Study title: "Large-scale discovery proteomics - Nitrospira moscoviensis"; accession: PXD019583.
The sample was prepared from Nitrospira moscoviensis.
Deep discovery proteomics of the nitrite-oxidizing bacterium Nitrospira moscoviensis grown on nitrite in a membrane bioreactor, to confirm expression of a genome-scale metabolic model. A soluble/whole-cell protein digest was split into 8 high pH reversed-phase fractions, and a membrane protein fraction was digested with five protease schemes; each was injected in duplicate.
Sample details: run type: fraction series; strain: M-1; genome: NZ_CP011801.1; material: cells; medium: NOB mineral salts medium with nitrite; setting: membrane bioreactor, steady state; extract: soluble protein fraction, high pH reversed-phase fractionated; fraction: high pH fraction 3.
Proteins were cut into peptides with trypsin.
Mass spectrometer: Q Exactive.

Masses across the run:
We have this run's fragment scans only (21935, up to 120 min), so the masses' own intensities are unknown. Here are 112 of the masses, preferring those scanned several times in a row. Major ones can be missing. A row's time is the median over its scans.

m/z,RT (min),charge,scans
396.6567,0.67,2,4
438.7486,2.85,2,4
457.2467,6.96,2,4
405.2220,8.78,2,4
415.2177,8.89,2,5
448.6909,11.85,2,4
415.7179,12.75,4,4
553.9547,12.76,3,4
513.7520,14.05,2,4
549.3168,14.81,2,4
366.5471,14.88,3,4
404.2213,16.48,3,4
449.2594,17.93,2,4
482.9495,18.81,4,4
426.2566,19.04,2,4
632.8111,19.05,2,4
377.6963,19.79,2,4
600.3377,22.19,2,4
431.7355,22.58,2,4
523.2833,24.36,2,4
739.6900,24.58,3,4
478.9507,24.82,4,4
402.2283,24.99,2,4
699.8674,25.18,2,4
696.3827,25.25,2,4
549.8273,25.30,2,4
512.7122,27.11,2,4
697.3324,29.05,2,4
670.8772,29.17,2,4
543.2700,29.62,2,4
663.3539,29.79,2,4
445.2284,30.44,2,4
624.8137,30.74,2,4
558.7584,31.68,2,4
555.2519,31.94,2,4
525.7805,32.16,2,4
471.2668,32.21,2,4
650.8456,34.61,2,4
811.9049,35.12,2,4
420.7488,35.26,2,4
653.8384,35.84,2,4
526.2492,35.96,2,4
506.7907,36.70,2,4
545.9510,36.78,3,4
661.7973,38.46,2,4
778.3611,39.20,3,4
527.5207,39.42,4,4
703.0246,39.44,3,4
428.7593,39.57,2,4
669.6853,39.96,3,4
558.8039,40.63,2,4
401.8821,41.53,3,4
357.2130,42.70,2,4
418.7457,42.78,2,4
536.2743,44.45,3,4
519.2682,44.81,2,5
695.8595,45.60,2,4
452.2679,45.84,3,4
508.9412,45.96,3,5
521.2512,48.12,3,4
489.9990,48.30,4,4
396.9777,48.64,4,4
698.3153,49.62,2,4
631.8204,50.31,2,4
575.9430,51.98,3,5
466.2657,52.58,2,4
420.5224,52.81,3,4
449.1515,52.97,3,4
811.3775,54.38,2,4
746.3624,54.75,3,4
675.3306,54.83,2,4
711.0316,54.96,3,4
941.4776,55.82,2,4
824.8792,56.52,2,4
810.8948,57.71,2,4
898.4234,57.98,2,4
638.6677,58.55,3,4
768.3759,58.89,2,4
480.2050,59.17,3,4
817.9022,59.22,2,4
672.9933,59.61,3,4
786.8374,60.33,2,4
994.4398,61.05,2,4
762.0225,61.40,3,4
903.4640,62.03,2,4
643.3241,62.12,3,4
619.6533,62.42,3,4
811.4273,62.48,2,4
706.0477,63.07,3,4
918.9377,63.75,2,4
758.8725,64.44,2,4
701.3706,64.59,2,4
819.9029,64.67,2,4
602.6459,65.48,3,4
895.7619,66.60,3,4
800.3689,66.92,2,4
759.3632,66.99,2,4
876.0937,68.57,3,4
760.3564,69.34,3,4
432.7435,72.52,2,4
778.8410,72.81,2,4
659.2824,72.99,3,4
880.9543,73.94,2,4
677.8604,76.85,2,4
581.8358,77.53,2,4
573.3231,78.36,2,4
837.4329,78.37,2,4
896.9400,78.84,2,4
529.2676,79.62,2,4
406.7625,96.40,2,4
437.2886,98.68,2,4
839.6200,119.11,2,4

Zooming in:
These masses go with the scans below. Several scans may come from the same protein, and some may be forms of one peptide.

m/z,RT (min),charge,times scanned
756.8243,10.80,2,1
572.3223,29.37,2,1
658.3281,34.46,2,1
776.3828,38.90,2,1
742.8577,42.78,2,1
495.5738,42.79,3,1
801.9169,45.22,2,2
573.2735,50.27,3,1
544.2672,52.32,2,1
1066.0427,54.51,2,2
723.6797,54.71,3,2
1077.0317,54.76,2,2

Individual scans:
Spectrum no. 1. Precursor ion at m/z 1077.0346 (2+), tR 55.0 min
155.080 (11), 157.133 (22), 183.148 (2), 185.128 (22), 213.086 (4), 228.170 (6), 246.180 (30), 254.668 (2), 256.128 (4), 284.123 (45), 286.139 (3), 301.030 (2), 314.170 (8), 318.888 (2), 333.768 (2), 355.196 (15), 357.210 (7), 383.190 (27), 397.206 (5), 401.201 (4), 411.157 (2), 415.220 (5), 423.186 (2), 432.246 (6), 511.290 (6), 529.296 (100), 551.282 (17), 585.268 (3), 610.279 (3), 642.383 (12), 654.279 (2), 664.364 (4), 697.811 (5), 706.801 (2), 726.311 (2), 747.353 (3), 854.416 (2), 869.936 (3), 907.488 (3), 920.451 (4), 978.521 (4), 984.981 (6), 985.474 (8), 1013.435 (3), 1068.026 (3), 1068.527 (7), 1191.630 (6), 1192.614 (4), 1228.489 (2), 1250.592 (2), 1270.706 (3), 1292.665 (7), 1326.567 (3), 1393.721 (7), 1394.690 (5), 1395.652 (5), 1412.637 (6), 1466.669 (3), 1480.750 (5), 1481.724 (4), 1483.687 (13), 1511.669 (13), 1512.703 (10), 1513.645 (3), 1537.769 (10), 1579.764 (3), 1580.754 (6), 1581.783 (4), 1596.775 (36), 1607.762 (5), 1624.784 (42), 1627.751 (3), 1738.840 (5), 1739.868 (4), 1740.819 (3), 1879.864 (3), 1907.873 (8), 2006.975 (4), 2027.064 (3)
Interpretation: no peptide assigned

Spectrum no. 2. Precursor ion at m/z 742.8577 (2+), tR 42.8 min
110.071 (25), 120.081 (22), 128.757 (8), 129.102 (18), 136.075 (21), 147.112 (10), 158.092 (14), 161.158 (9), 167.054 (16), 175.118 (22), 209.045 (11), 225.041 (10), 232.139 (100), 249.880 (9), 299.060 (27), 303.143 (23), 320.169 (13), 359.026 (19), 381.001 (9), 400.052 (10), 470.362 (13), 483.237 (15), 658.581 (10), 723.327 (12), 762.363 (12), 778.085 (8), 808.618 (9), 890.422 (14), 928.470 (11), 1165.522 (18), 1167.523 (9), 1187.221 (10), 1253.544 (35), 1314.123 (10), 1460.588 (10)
Interpretation: YRLEAEGATFDGR (prob. 0.90)
Interpreted peaks:
  120.081 imm F
  136.075 imm Y
  158.092 y1-NH3+
  175.118 y1+
  232.139 y2+
  303.143 b2-NH3+
  320.169 b2+
  723.327 y7+
  762.363 b6+
  890.422 b8+
  1165.522 y11+
  1253.544 b11+

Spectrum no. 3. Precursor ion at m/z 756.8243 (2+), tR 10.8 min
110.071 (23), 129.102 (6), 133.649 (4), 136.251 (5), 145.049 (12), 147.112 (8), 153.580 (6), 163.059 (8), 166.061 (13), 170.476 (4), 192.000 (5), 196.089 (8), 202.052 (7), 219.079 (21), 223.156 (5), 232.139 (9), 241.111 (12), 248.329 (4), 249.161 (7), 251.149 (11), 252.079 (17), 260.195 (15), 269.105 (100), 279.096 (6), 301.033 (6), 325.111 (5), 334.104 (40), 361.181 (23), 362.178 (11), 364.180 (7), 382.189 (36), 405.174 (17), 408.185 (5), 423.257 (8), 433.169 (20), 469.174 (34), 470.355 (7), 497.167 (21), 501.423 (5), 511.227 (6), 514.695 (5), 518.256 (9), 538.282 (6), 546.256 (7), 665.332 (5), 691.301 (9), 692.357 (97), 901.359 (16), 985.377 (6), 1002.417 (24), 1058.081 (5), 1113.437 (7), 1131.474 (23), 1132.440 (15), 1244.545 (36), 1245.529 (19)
Interpretation: MHLETGGSSHDEGR (prob. 0.99)
Interpreted peaks:
  110.071 imm H
  232.139 y2+
  241.111 a2+
  269.105 b2+
  361.181 y3+
  364.180 b3-H2O+
  382.189 b3+
  511.227 b4+
  691.301 y13++
  1002.417 y10+
  1244.545 y12+

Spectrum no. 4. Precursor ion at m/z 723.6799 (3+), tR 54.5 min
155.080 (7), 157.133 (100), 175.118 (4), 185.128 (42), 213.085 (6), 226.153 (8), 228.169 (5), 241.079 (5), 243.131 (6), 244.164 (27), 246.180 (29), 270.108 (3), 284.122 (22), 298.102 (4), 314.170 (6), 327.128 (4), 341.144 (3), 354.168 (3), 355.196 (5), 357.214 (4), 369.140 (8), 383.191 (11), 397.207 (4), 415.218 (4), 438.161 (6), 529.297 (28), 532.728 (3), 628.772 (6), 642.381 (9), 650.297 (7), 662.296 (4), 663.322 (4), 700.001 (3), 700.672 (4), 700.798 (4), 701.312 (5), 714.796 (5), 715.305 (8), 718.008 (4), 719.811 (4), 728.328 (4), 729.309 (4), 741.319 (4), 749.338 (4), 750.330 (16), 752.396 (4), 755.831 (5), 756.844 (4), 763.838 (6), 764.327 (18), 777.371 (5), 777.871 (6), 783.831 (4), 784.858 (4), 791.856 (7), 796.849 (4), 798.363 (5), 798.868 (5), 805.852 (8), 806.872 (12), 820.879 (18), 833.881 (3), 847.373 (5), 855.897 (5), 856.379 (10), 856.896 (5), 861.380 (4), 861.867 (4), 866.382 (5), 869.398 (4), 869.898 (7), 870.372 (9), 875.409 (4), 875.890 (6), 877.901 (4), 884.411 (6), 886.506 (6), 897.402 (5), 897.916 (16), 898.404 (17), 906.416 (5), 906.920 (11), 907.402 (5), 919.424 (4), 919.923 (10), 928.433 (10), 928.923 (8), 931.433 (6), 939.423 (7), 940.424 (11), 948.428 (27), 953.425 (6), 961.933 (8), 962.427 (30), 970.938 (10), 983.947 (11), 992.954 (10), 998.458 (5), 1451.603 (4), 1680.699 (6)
Interpretation: AIETNSGSTTGGVAGSVLPGEVK and a calcium ion in place of two protons (+37.947 Da), position not fixed by the fragments (prob. 0.40)
Interpreted peaks:
  157.133 a2+
  185.128 b2+
  228.169 y2-H2O+
  246.180 y2+
  284.122 y5++
  314.170 b3+
  397.207 b4-H2O+
  415.218 b4+
  700.001 y22+++
  718.008 parent-NH3+++
  777.371 y17++
  777.871 y17++ isotope
  820.879 y18++
  861.380 b9+
  869.398 y19-NH3++
  869.898 y19-NH3++ isotope
  877.901 y19++
  906.416 y9-NH3+
  919.424 y20-H2O++
  919.923 y20-NH3++
  928.433 y20++
  962.427 b10+
  983.947 y21-H2O++
  992.954 y21++

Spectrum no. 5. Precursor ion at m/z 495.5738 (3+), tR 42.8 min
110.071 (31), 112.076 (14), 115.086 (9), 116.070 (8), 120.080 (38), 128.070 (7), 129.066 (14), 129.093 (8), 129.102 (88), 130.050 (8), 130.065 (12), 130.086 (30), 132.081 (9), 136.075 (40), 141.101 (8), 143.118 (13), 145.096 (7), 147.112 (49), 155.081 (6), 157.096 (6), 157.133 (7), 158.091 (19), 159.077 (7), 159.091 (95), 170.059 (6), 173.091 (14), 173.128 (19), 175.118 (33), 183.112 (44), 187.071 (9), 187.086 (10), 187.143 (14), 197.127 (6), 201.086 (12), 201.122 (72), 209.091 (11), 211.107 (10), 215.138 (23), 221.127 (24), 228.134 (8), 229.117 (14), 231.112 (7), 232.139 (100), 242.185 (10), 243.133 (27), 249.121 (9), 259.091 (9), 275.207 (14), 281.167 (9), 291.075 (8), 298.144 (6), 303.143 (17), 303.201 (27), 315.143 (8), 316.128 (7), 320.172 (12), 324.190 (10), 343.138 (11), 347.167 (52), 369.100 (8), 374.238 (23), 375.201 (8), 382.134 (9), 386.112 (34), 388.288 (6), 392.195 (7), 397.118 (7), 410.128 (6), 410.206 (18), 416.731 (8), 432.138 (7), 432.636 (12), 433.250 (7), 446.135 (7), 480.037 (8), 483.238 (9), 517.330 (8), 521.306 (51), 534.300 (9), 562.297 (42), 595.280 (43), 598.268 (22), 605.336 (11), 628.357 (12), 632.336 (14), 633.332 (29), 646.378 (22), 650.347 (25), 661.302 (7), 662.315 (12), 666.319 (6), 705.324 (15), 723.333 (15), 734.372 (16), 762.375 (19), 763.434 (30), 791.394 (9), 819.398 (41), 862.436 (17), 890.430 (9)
Same neutral mass as scan 2, in a different charge state and at about the same time. The peaks in common include scan 2's b2+, b6+, b8+, y1+, y2+ and y7+.
Interpretation: YRLEAEGATFDGR (prob. 0.99)
Interpreted peaks:
  120.080 imm F
  136.075 imm Y
  158.091 y1-NH3+
  175.118 y1+
  232.139 y2+
  298.144 y5++
  303.143 b2-NH3+
  320.172 b2+
  347.167 y3+
  410.206 b7++
  433.250 b3+
  534.300 a4+
  562.297 b4+
  595.280 y5+
  605.336 a5+
  633.332 b5+
  666.319 y6+
  705.324 y7-H2O+
  723.333 y7+
  762.375 b6+
  819.398 b7+
  862.436 a8+
  890.430 b8+

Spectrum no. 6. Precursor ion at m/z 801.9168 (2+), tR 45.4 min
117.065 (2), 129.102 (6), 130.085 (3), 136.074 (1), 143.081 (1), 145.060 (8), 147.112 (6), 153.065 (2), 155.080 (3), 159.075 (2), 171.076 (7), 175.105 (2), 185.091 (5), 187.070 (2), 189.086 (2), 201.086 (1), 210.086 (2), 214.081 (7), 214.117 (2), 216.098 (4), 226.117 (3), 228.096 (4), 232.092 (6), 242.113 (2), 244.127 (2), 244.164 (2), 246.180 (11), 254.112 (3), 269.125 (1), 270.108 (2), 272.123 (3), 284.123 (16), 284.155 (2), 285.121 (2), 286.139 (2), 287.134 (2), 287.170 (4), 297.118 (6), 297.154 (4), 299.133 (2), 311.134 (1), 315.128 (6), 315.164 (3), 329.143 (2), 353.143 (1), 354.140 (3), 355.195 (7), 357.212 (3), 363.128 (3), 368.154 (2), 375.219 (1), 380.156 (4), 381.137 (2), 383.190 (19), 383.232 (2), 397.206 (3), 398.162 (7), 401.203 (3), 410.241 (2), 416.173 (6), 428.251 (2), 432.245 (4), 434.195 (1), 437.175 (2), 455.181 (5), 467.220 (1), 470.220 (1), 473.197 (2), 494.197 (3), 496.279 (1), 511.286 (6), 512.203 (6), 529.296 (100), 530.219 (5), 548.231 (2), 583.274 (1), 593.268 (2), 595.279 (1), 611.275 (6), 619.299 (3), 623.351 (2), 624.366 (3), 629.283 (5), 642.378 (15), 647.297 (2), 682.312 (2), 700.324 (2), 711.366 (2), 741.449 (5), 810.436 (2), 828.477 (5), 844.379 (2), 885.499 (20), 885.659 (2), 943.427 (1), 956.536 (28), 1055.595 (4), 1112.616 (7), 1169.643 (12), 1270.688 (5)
Interpretation: SGSTTGGVAGSVLPGEVK (prob. 0.99)
Interpreted peaks:
  117.065 a2+
  129.102 y1-H2O+
  130.085 y1-NH3+
  145.060 b2+
  147.112 y1+
  155.080 internal-PG
  159.075 internal-TG
  171.076 internal-ST-H2O
  187.070 internal-GE
  189.086 internal-ST
  214.081 b3-H2O+
  214.117 internal-GGV
  216.098 internal-TGG
  226.117 internal-GSV-H2O
  232.092 b3+
  244.127 internal-GSV
  246.180 y2+
  284.123 internal-PGE
  286.139 internal-GEV
  315.128 b4-H2O+
  315.164 internal-TGGV
  357.212 y3-H2O+
  375.219 y3+
  383.190 internal-PGEV
  397.206 internal-LPGE
  416.173 b5-H2O+
  432.245 y4+
  473.197 b6-H2O+
  511.286 y5-H2O+
  529.296 y5+
  530.219 b7-H2O+
  548.231 b7+
  619.299 a8+
  624.366 y6-H2O+
  629.283 b8-H2O+
  642.378 y6+
  647.297 b8+
  700.324 b9-H2O+
  741.449 y7+
  828.477 y8+
  844.379 b11-H2O+
  885.499 y9+
  956.536 y10+
  1055.595 y11+
  1112.616 y12+
  1169.643 y13+
  1270.688 y14+

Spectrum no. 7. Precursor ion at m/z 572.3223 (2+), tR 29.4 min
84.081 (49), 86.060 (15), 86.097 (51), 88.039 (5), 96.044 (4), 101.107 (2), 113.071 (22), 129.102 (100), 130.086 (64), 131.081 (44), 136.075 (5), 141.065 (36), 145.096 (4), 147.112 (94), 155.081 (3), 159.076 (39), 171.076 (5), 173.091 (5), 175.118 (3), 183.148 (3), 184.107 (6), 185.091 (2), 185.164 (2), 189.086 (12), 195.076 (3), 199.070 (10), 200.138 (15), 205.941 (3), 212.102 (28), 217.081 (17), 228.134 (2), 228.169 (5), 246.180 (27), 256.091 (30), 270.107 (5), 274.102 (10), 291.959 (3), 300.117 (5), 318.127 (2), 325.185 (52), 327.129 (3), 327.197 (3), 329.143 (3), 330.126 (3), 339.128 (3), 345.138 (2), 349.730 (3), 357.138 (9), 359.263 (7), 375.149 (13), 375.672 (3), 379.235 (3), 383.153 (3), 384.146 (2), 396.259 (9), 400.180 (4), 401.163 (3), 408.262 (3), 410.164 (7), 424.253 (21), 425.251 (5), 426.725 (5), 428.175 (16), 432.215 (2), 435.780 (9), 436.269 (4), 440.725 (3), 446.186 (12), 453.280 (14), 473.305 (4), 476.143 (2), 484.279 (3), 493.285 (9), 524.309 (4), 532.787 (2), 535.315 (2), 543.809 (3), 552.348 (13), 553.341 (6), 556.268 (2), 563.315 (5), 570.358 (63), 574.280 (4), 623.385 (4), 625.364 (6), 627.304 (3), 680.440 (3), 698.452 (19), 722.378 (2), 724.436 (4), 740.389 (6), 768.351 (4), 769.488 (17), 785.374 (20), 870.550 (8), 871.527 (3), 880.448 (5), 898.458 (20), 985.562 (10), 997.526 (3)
Interpretation: GTDTAKPNLVK (prob. 0.99)
Interpreted peaks:
  84.081 imm K-NH3
  86.097 imm L/I
  88.039 imm D
  101.107 imm K
  129.102 y1-H2O+
  130.086 y1-NH3+
  131.081 a2+
  141.065 b2-H2O+
  145.096 internal-TA-CO
  147.112 y1+
  155.081 internal-TA-H2O
  159.076 b2+
  173.091 internal-TA
  184.107 internal-PN-CO
  189.086 internal-TD-CO
  199.070 internal-TD-H2O
  200.138 internal-AK
  212.102 internal-PN
  217.081 internal-TD
  228.134 internal-NL
  228.169 y2-H2O+
  246.180 y2+
  256.091 b3-H2O+
  274.102 b3+
  300.117 internal-TDT-H2O
  318.127 internal-TDT
  325.185 internal-PNL
  349.730 y6++
  357.138 b4-H2O+
  359.263 y3+
  375.149 b4+
  424.253 internal-PNLV
  428.175 b5-H2O+
  440.725 b9-H2O++
  446.186 b5+
  453.280 internal-KPNL
  473.305 y4+
  484.279 y9-H2O++
  493.285 y9++
  543.809 y10++
  556.268 b6-H2O+
  563.315 parent-H2O++
  570.358 y5+
  574.280 b6+
  698.452 y6+
  768.351 b8-NH3+
  769.488 y7+
  785.374 b8+
  880.448 b9-H2O+
  898.458 b9+
  985.562 y9+
  997.526 b10+

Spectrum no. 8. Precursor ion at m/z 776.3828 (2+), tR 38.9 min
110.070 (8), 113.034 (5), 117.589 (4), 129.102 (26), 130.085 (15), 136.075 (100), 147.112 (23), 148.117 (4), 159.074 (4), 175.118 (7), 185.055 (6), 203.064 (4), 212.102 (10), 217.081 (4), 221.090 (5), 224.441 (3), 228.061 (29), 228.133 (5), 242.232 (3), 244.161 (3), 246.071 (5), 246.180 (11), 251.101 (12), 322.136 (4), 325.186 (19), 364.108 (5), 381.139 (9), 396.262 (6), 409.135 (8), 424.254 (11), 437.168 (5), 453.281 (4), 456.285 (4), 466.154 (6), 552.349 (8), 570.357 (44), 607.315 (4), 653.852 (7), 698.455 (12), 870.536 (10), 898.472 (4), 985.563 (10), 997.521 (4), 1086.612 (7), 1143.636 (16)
Compared with scan 7, this peptide measures about 408.12 Da heavier. Shared peaks include that scan's y1+, y2+, y5+, y6+ and y9+.
Interpretation: [Carbamyl]-SDYGTDTAKPNLVK (prob. 0.90)
Interpreted peaks:
  129.102 y1-H2O+
  130.085 y1-NH3+
  136.075 imm Y
  147.112 y1+
  148.117 y1+ isotope
  159.074 internal-GT
  212.102 internal-PN
  217.081 internal-TD
  221.090 internal-YG
  228.061 b2-H2O+
  228.133 internal-NL
  246.071 b2+
  246.180 y2+
  322.136 internal-YGT
  325.186 internal-PNL
  381.139 a3+
  409.135 b3+
  424.254 internal-PNLV
  437.168 internal-DYGT
  453.281 internal-KPNL
  466.154 b4+
  570.357 y5+
  653.852 y12++
  698.455 y6+
  870.536 y8+
  985.563 y9+
  1086.612 y10+
  1143.636 y11+

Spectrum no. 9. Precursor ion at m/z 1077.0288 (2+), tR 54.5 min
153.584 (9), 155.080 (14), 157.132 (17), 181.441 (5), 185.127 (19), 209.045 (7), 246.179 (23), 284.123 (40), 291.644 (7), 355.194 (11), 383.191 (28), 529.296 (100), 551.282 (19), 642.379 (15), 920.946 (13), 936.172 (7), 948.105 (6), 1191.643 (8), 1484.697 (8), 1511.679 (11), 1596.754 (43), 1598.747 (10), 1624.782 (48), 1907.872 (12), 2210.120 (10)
Interpretation: AIETNSGSTTGGVAGSVLPGEVK + a sodium ion in place of a proton (+21.982 Da) (site open) (prob. 0.40)
Interpreted peaks:
  155.080 internal-PG
  157.132 a2+
  185.127 b2+
  246.179 y2+
  284.123 internal-PGE
  383.191 internal-PGEV
  529.296 y5+
  642.379 y6+
  1511.679 b17+
  1624.782 b18+
  1907.872 b21+

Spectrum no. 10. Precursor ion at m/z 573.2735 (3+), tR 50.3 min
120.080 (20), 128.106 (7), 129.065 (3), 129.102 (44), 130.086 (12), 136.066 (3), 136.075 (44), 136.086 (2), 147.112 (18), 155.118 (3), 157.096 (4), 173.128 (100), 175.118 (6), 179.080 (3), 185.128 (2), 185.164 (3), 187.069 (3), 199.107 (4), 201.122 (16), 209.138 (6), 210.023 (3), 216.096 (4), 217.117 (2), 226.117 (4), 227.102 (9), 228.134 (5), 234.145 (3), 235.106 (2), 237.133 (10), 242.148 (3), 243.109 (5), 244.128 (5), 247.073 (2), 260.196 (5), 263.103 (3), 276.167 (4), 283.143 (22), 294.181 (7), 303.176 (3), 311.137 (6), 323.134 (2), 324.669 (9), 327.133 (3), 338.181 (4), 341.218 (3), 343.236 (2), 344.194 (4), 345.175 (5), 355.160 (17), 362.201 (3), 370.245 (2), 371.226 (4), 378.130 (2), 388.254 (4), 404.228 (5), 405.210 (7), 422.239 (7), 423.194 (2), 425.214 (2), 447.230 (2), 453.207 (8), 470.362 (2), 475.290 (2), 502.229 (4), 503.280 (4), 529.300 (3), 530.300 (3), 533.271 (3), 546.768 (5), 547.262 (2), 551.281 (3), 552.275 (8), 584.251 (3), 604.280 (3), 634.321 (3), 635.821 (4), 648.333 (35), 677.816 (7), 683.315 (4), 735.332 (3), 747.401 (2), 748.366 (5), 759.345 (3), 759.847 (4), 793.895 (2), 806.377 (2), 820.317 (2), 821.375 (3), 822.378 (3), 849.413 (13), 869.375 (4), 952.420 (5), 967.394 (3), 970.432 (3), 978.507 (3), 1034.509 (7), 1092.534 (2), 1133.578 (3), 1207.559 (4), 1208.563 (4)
Interpretation: TVYFDDKTNMDQLK (prob. 0.99)
Interpreted peaks:
  120.080 imm F
  129.102 y1-H2O+
  130.086 y1-NH3+
  136.075 imm Y
  147.112 y1+
  173.128 a2+
  201.122 b2+
  216.096 internal-TN
  235.106 internal-FD-CO
  242.148 internal-QL
  244.128 internal-DK
  247.073 internal-MD
  260.196 y2+
  263.103 internal-FD
  283.143 internal-YF-CO
  311.137 internal-YF
  344.194 internal-KTN
  345.175 internal-DKT
  370.245 y3-H2O+
  371.226 y3-NH3+
  378.130 internal-FDD
  388.254 y3+
  425.214 y7++
  503.280 y4+
  546.768 y9++
  604.280 y10++
  634.321 y5+
  677.816 y11++
  748.366 y6+
  759.345 y12++
  759.847 y12++ isotope
  849.413 y7+
  1092.534 y9+
  1207.559 y10+
  1208.563 y10+ isotope

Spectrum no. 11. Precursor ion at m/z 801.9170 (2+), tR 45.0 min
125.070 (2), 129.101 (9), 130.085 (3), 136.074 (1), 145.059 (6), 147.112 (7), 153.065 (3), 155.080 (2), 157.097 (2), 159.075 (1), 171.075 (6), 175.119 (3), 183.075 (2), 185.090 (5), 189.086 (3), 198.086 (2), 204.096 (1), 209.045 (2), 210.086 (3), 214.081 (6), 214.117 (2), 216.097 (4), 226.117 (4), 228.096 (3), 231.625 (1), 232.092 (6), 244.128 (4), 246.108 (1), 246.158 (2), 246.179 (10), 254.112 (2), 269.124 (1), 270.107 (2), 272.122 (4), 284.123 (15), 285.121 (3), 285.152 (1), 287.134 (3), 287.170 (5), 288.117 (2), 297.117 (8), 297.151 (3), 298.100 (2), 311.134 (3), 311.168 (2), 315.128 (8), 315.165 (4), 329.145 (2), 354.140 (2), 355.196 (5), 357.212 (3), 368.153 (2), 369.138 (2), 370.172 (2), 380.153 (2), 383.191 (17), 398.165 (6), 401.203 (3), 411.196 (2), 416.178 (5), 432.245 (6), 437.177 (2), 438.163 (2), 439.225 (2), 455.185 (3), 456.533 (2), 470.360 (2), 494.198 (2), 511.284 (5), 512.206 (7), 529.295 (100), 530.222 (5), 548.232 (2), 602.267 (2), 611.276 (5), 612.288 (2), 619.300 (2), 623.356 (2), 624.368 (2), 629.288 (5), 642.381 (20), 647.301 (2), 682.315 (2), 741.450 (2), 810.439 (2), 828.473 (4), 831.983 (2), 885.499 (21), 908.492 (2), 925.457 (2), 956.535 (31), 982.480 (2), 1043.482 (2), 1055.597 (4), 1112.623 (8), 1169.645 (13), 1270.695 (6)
Same precursor as scan 6 and at about the same time. Shared peaks include that scan's y7+, y8+, y9+, y10+, y11+, y12+, y13+ and y14+.
Interpretation: SGSTTGGVAGSVLPGEVK (prob. 0.99)
Interpreted peaks:
  129.101 y1-H2O+
  130.085 y1-NH3+
  145.059 b2+
  147.112 y1+
  155.080 internal-PG
  157.097 internal-GV
  159.075 internal-TG
  171.075 internal-ST-H2O
  189.086 internal-ST
  198.086 internal-TGG-H2O
  204.096 a3+
  214.081 b3-H2O+
  214.117 internal-GGV
  216.097 internal-TGG
  226.117 internal-GSV-H2O
  228.096 internal-GST-H2O
  232.092 b3+
  244.128 internal-GSV
  246.108 internal-GST
  246.179 y2+
  284.123 internal-PGE
  285.152 internal-GGVA
  315.128 b4-H2O+
  315.165 internal-TGGV
  357.212 y3-H2O+
  383.191 internal-PGEV
  416.178 b5-H2O+
  432.245 y4+
  511.284 y5-H2O+
  529.295 y5+
  530.222 b7-H2O+
  548.232 b7+
  619.300 a8+
  624.368 y6-H2O+
  629.288 b8-H2O+
  642.381 y6+
  647.301 b8+
  741.450 y7+
  828.473 y8+
  885.499 y9+
  956.535 y10+
  1055.597 y11+
  1112.623 y12+
  1169.645 y13+
  1270.695 y14+

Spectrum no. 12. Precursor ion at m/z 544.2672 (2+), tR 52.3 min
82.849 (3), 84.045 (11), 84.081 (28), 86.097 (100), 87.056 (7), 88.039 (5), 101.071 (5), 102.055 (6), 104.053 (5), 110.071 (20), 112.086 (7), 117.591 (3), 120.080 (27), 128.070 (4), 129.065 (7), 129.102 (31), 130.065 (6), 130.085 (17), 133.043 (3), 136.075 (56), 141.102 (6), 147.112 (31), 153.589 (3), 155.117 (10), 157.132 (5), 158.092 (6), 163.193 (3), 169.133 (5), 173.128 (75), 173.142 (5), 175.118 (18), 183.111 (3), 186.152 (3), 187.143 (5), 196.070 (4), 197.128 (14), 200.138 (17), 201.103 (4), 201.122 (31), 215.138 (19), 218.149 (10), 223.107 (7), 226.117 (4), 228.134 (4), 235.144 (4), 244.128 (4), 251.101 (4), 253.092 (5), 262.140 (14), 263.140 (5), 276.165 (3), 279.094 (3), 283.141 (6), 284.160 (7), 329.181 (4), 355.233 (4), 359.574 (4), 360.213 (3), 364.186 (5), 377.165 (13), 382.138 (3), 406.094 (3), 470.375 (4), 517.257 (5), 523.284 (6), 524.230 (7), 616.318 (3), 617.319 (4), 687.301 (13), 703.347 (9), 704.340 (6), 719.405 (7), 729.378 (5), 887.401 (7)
Interpretation: SLTVYFDDK (prob. 0.99)
Interpreted peaks:
  84.081 imm K-NH3
  86.097 imm L/I
  88.039 imm D
  120.080 imm F
  129.102 y1-H2O+
  130.085 y1-NH3+
  136.075 imm Y
  147.112 y1+
  173.128 a2+
  183.111 b2-H2O+
  187.143 internal-LT-CO
  197.128 internal-LT-H2O
  201.122 b2+
  215.138 internal-LT
  235.144 internal-VY-CO
  244.128 y2-H2O+
  262.140 y2+
  263.140 internal-VY
  284.160 b3-H2O+
  364.186 internal-TVY
  377.165 y3+
  524.230 y4+
  687.301 y5+
  887.401 y7+

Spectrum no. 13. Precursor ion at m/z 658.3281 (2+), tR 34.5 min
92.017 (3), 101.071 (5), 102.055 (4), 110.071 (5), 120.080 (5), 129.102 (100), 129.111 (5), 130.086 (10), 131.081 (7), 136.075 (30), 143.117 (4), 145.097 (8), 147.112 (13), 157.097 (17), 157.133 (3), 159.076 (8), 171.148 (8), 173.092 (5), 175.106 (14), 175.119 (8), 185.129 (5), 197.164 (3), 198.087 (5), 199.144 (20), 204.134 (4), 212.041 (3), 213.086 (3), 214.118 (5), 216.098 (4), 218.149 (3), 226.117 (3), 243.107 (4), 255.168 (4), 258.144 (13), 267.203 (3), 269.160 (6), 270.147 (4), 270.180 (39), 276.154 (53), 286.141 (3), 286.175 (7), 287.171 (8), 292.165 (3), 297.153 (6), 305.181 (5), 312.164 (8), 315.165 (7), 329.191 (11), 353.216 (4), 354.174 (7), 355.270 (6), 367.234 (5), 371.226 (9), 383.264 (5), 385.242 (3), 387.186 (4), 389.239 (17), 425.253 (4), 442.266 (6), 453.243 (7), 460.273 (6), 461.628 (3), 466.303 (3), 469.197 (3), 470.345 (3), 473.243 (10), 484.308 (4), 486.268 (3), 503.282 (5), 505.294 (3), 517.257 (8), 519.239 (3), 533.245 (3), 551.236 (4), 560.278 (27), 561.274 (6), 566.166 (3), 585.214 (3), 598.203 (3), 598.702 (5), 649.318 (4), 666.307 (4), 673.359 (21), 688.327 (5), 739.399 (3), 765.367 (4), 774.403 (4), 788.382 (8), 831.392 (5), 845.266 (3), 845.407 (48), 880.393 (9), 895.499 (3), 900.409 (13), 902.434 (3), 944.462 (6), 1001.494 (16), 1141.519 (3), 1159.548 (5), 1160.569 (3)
Interpretation: GVGTGVGDISGSPGR (prob. 0.99)
Interpreted peaks:
  129.102 a2+
  129.111 imm R
  157.097 b2+
  175.119 y1+
  198.087 internal-GTG-H2O
  214.118 b3+
  216.098 internal-GTG
  258.144 internal-VGT
  287.171 a4+
  297.153 b4-H2O+
  312.164 y3-NH3+
  315.165 b4+
  329.191 y3+
  354.174 b5-H2O+
  453.243 b6-H2O+
  473.243 y5+
  560.278 y6+
  649.318 parent-H2O++
  673.359 y7+
  788.382 y8+
  845.407 y9+
  944.462 y10+
  1001.494 y11+
  1159.548 y13+

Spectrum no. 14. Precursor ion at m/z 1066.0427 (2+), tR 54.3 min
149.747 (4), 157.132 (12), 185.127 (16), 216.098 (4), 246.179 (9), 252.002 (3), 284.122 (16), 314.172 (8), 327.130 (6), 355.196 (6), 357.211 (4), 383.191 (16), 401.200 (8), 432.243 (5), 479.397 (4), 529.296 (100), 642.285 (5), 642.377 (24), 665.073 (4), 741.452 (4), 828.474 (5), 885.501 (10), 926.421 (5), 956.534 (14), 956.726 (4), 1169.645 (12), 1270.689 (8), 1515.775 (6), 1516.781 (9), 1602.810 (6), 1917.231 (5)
Against scan 11, this peptide measures about 528.25 Da heavier. Recurring here: that scan's y5+, y6+, y7+, y8+, y9+, y10+, y13+ and y14+.
Interpretation: AIETNSGSTTGGVAGSVLPGEVK (prob. 0.99)
Interpreted peaks:
  157.132 a2+
  185.127 b2+
  216.098 internal-TN
  246.179 y2+
  284.122 internal-PGE
  314.172 b3+
  357.211 y3-H2O+
  383.191 internal-PGEV
  432.243 y4+
  529.296 y5+
  642.377 y6+
  741.452 y7+
  828.474 y8+
  885.501 y9+
  956.534 y10+
  1169.645 y13+
  1270.689 y14+
  1515.775 y17+
  1516.781 y17+ isotope
  1602.810 b18+

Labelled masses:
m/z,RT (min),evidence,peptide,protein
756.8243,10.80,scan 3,MHLETGGSSHDEGR,Uncharacterized protein (A0A0K2GB67)
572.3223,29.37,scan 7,GTDTAKPNLVK,Uncharacterized protein (A0A0K2GB67)
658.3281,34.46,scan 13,GVGTGVGDISGSPGR,Uncharacterized protein (A0A0K2GB67)
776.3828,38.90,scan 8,[Carbamyl]-SDYGTDTAKPNLVK,Uncharacterized protein (A0A0K2GB67)
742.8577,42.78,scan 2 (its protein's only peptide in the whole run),YRLEAEGATFDGR,Adenosyl-chloride synthase (A0A0K2GGF8) (rests on one peptide)
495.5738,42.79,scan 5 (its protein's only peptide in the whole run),YRLEAEGATFDGR,Adenosyl-chloride synthase (A0A0K2GGF8) (rests on one peptide)
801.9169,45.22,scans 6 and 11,SGSTTGGVAGSVLPGEVK,Uncharacterized protein (A0A0K2GB67)
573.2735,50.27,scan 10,TVYFDDKTNMDQLK,Uncharacterized protein (A0A0K2GB67)
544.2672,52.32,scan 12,SLTVYFDDK,Uncharacterized protein (A0A0K2GB67)
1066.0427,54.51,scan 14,AIETNSGSTTGGVAGSVLPGEVK,Uncharacterized protein (A0A0K2GB67)
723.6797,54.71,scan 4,"AIETNSGSTTGGVAGSVLPGEVK plus a calcium ion in place of two protons (+37.947 Da), site not determined (only a guess)","Uncharacterized protein (A0A0K2GB67), if the peptide is right"
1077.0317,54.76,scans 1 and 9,AIETNSGSTTGGVAGSVLPGEVK with a sodium ion in place of a proton (+21.982 Da) (unlocalised) (only a guess),"Uncharacterized protein (A0A0K2GB67), if the peptide is right"

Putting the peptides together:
- Scans 3, 6, 7, 8, 10, 11, 12, 13 and 14: 8 peptides of Uncharacterized protein (NITMOv2_1768, A0A0K2GB67). These scans cover residues 36-50, 83-96, 104-119, 177-199 and 232-245 of its 248 residues. Scans 4 and 9 may belong here too.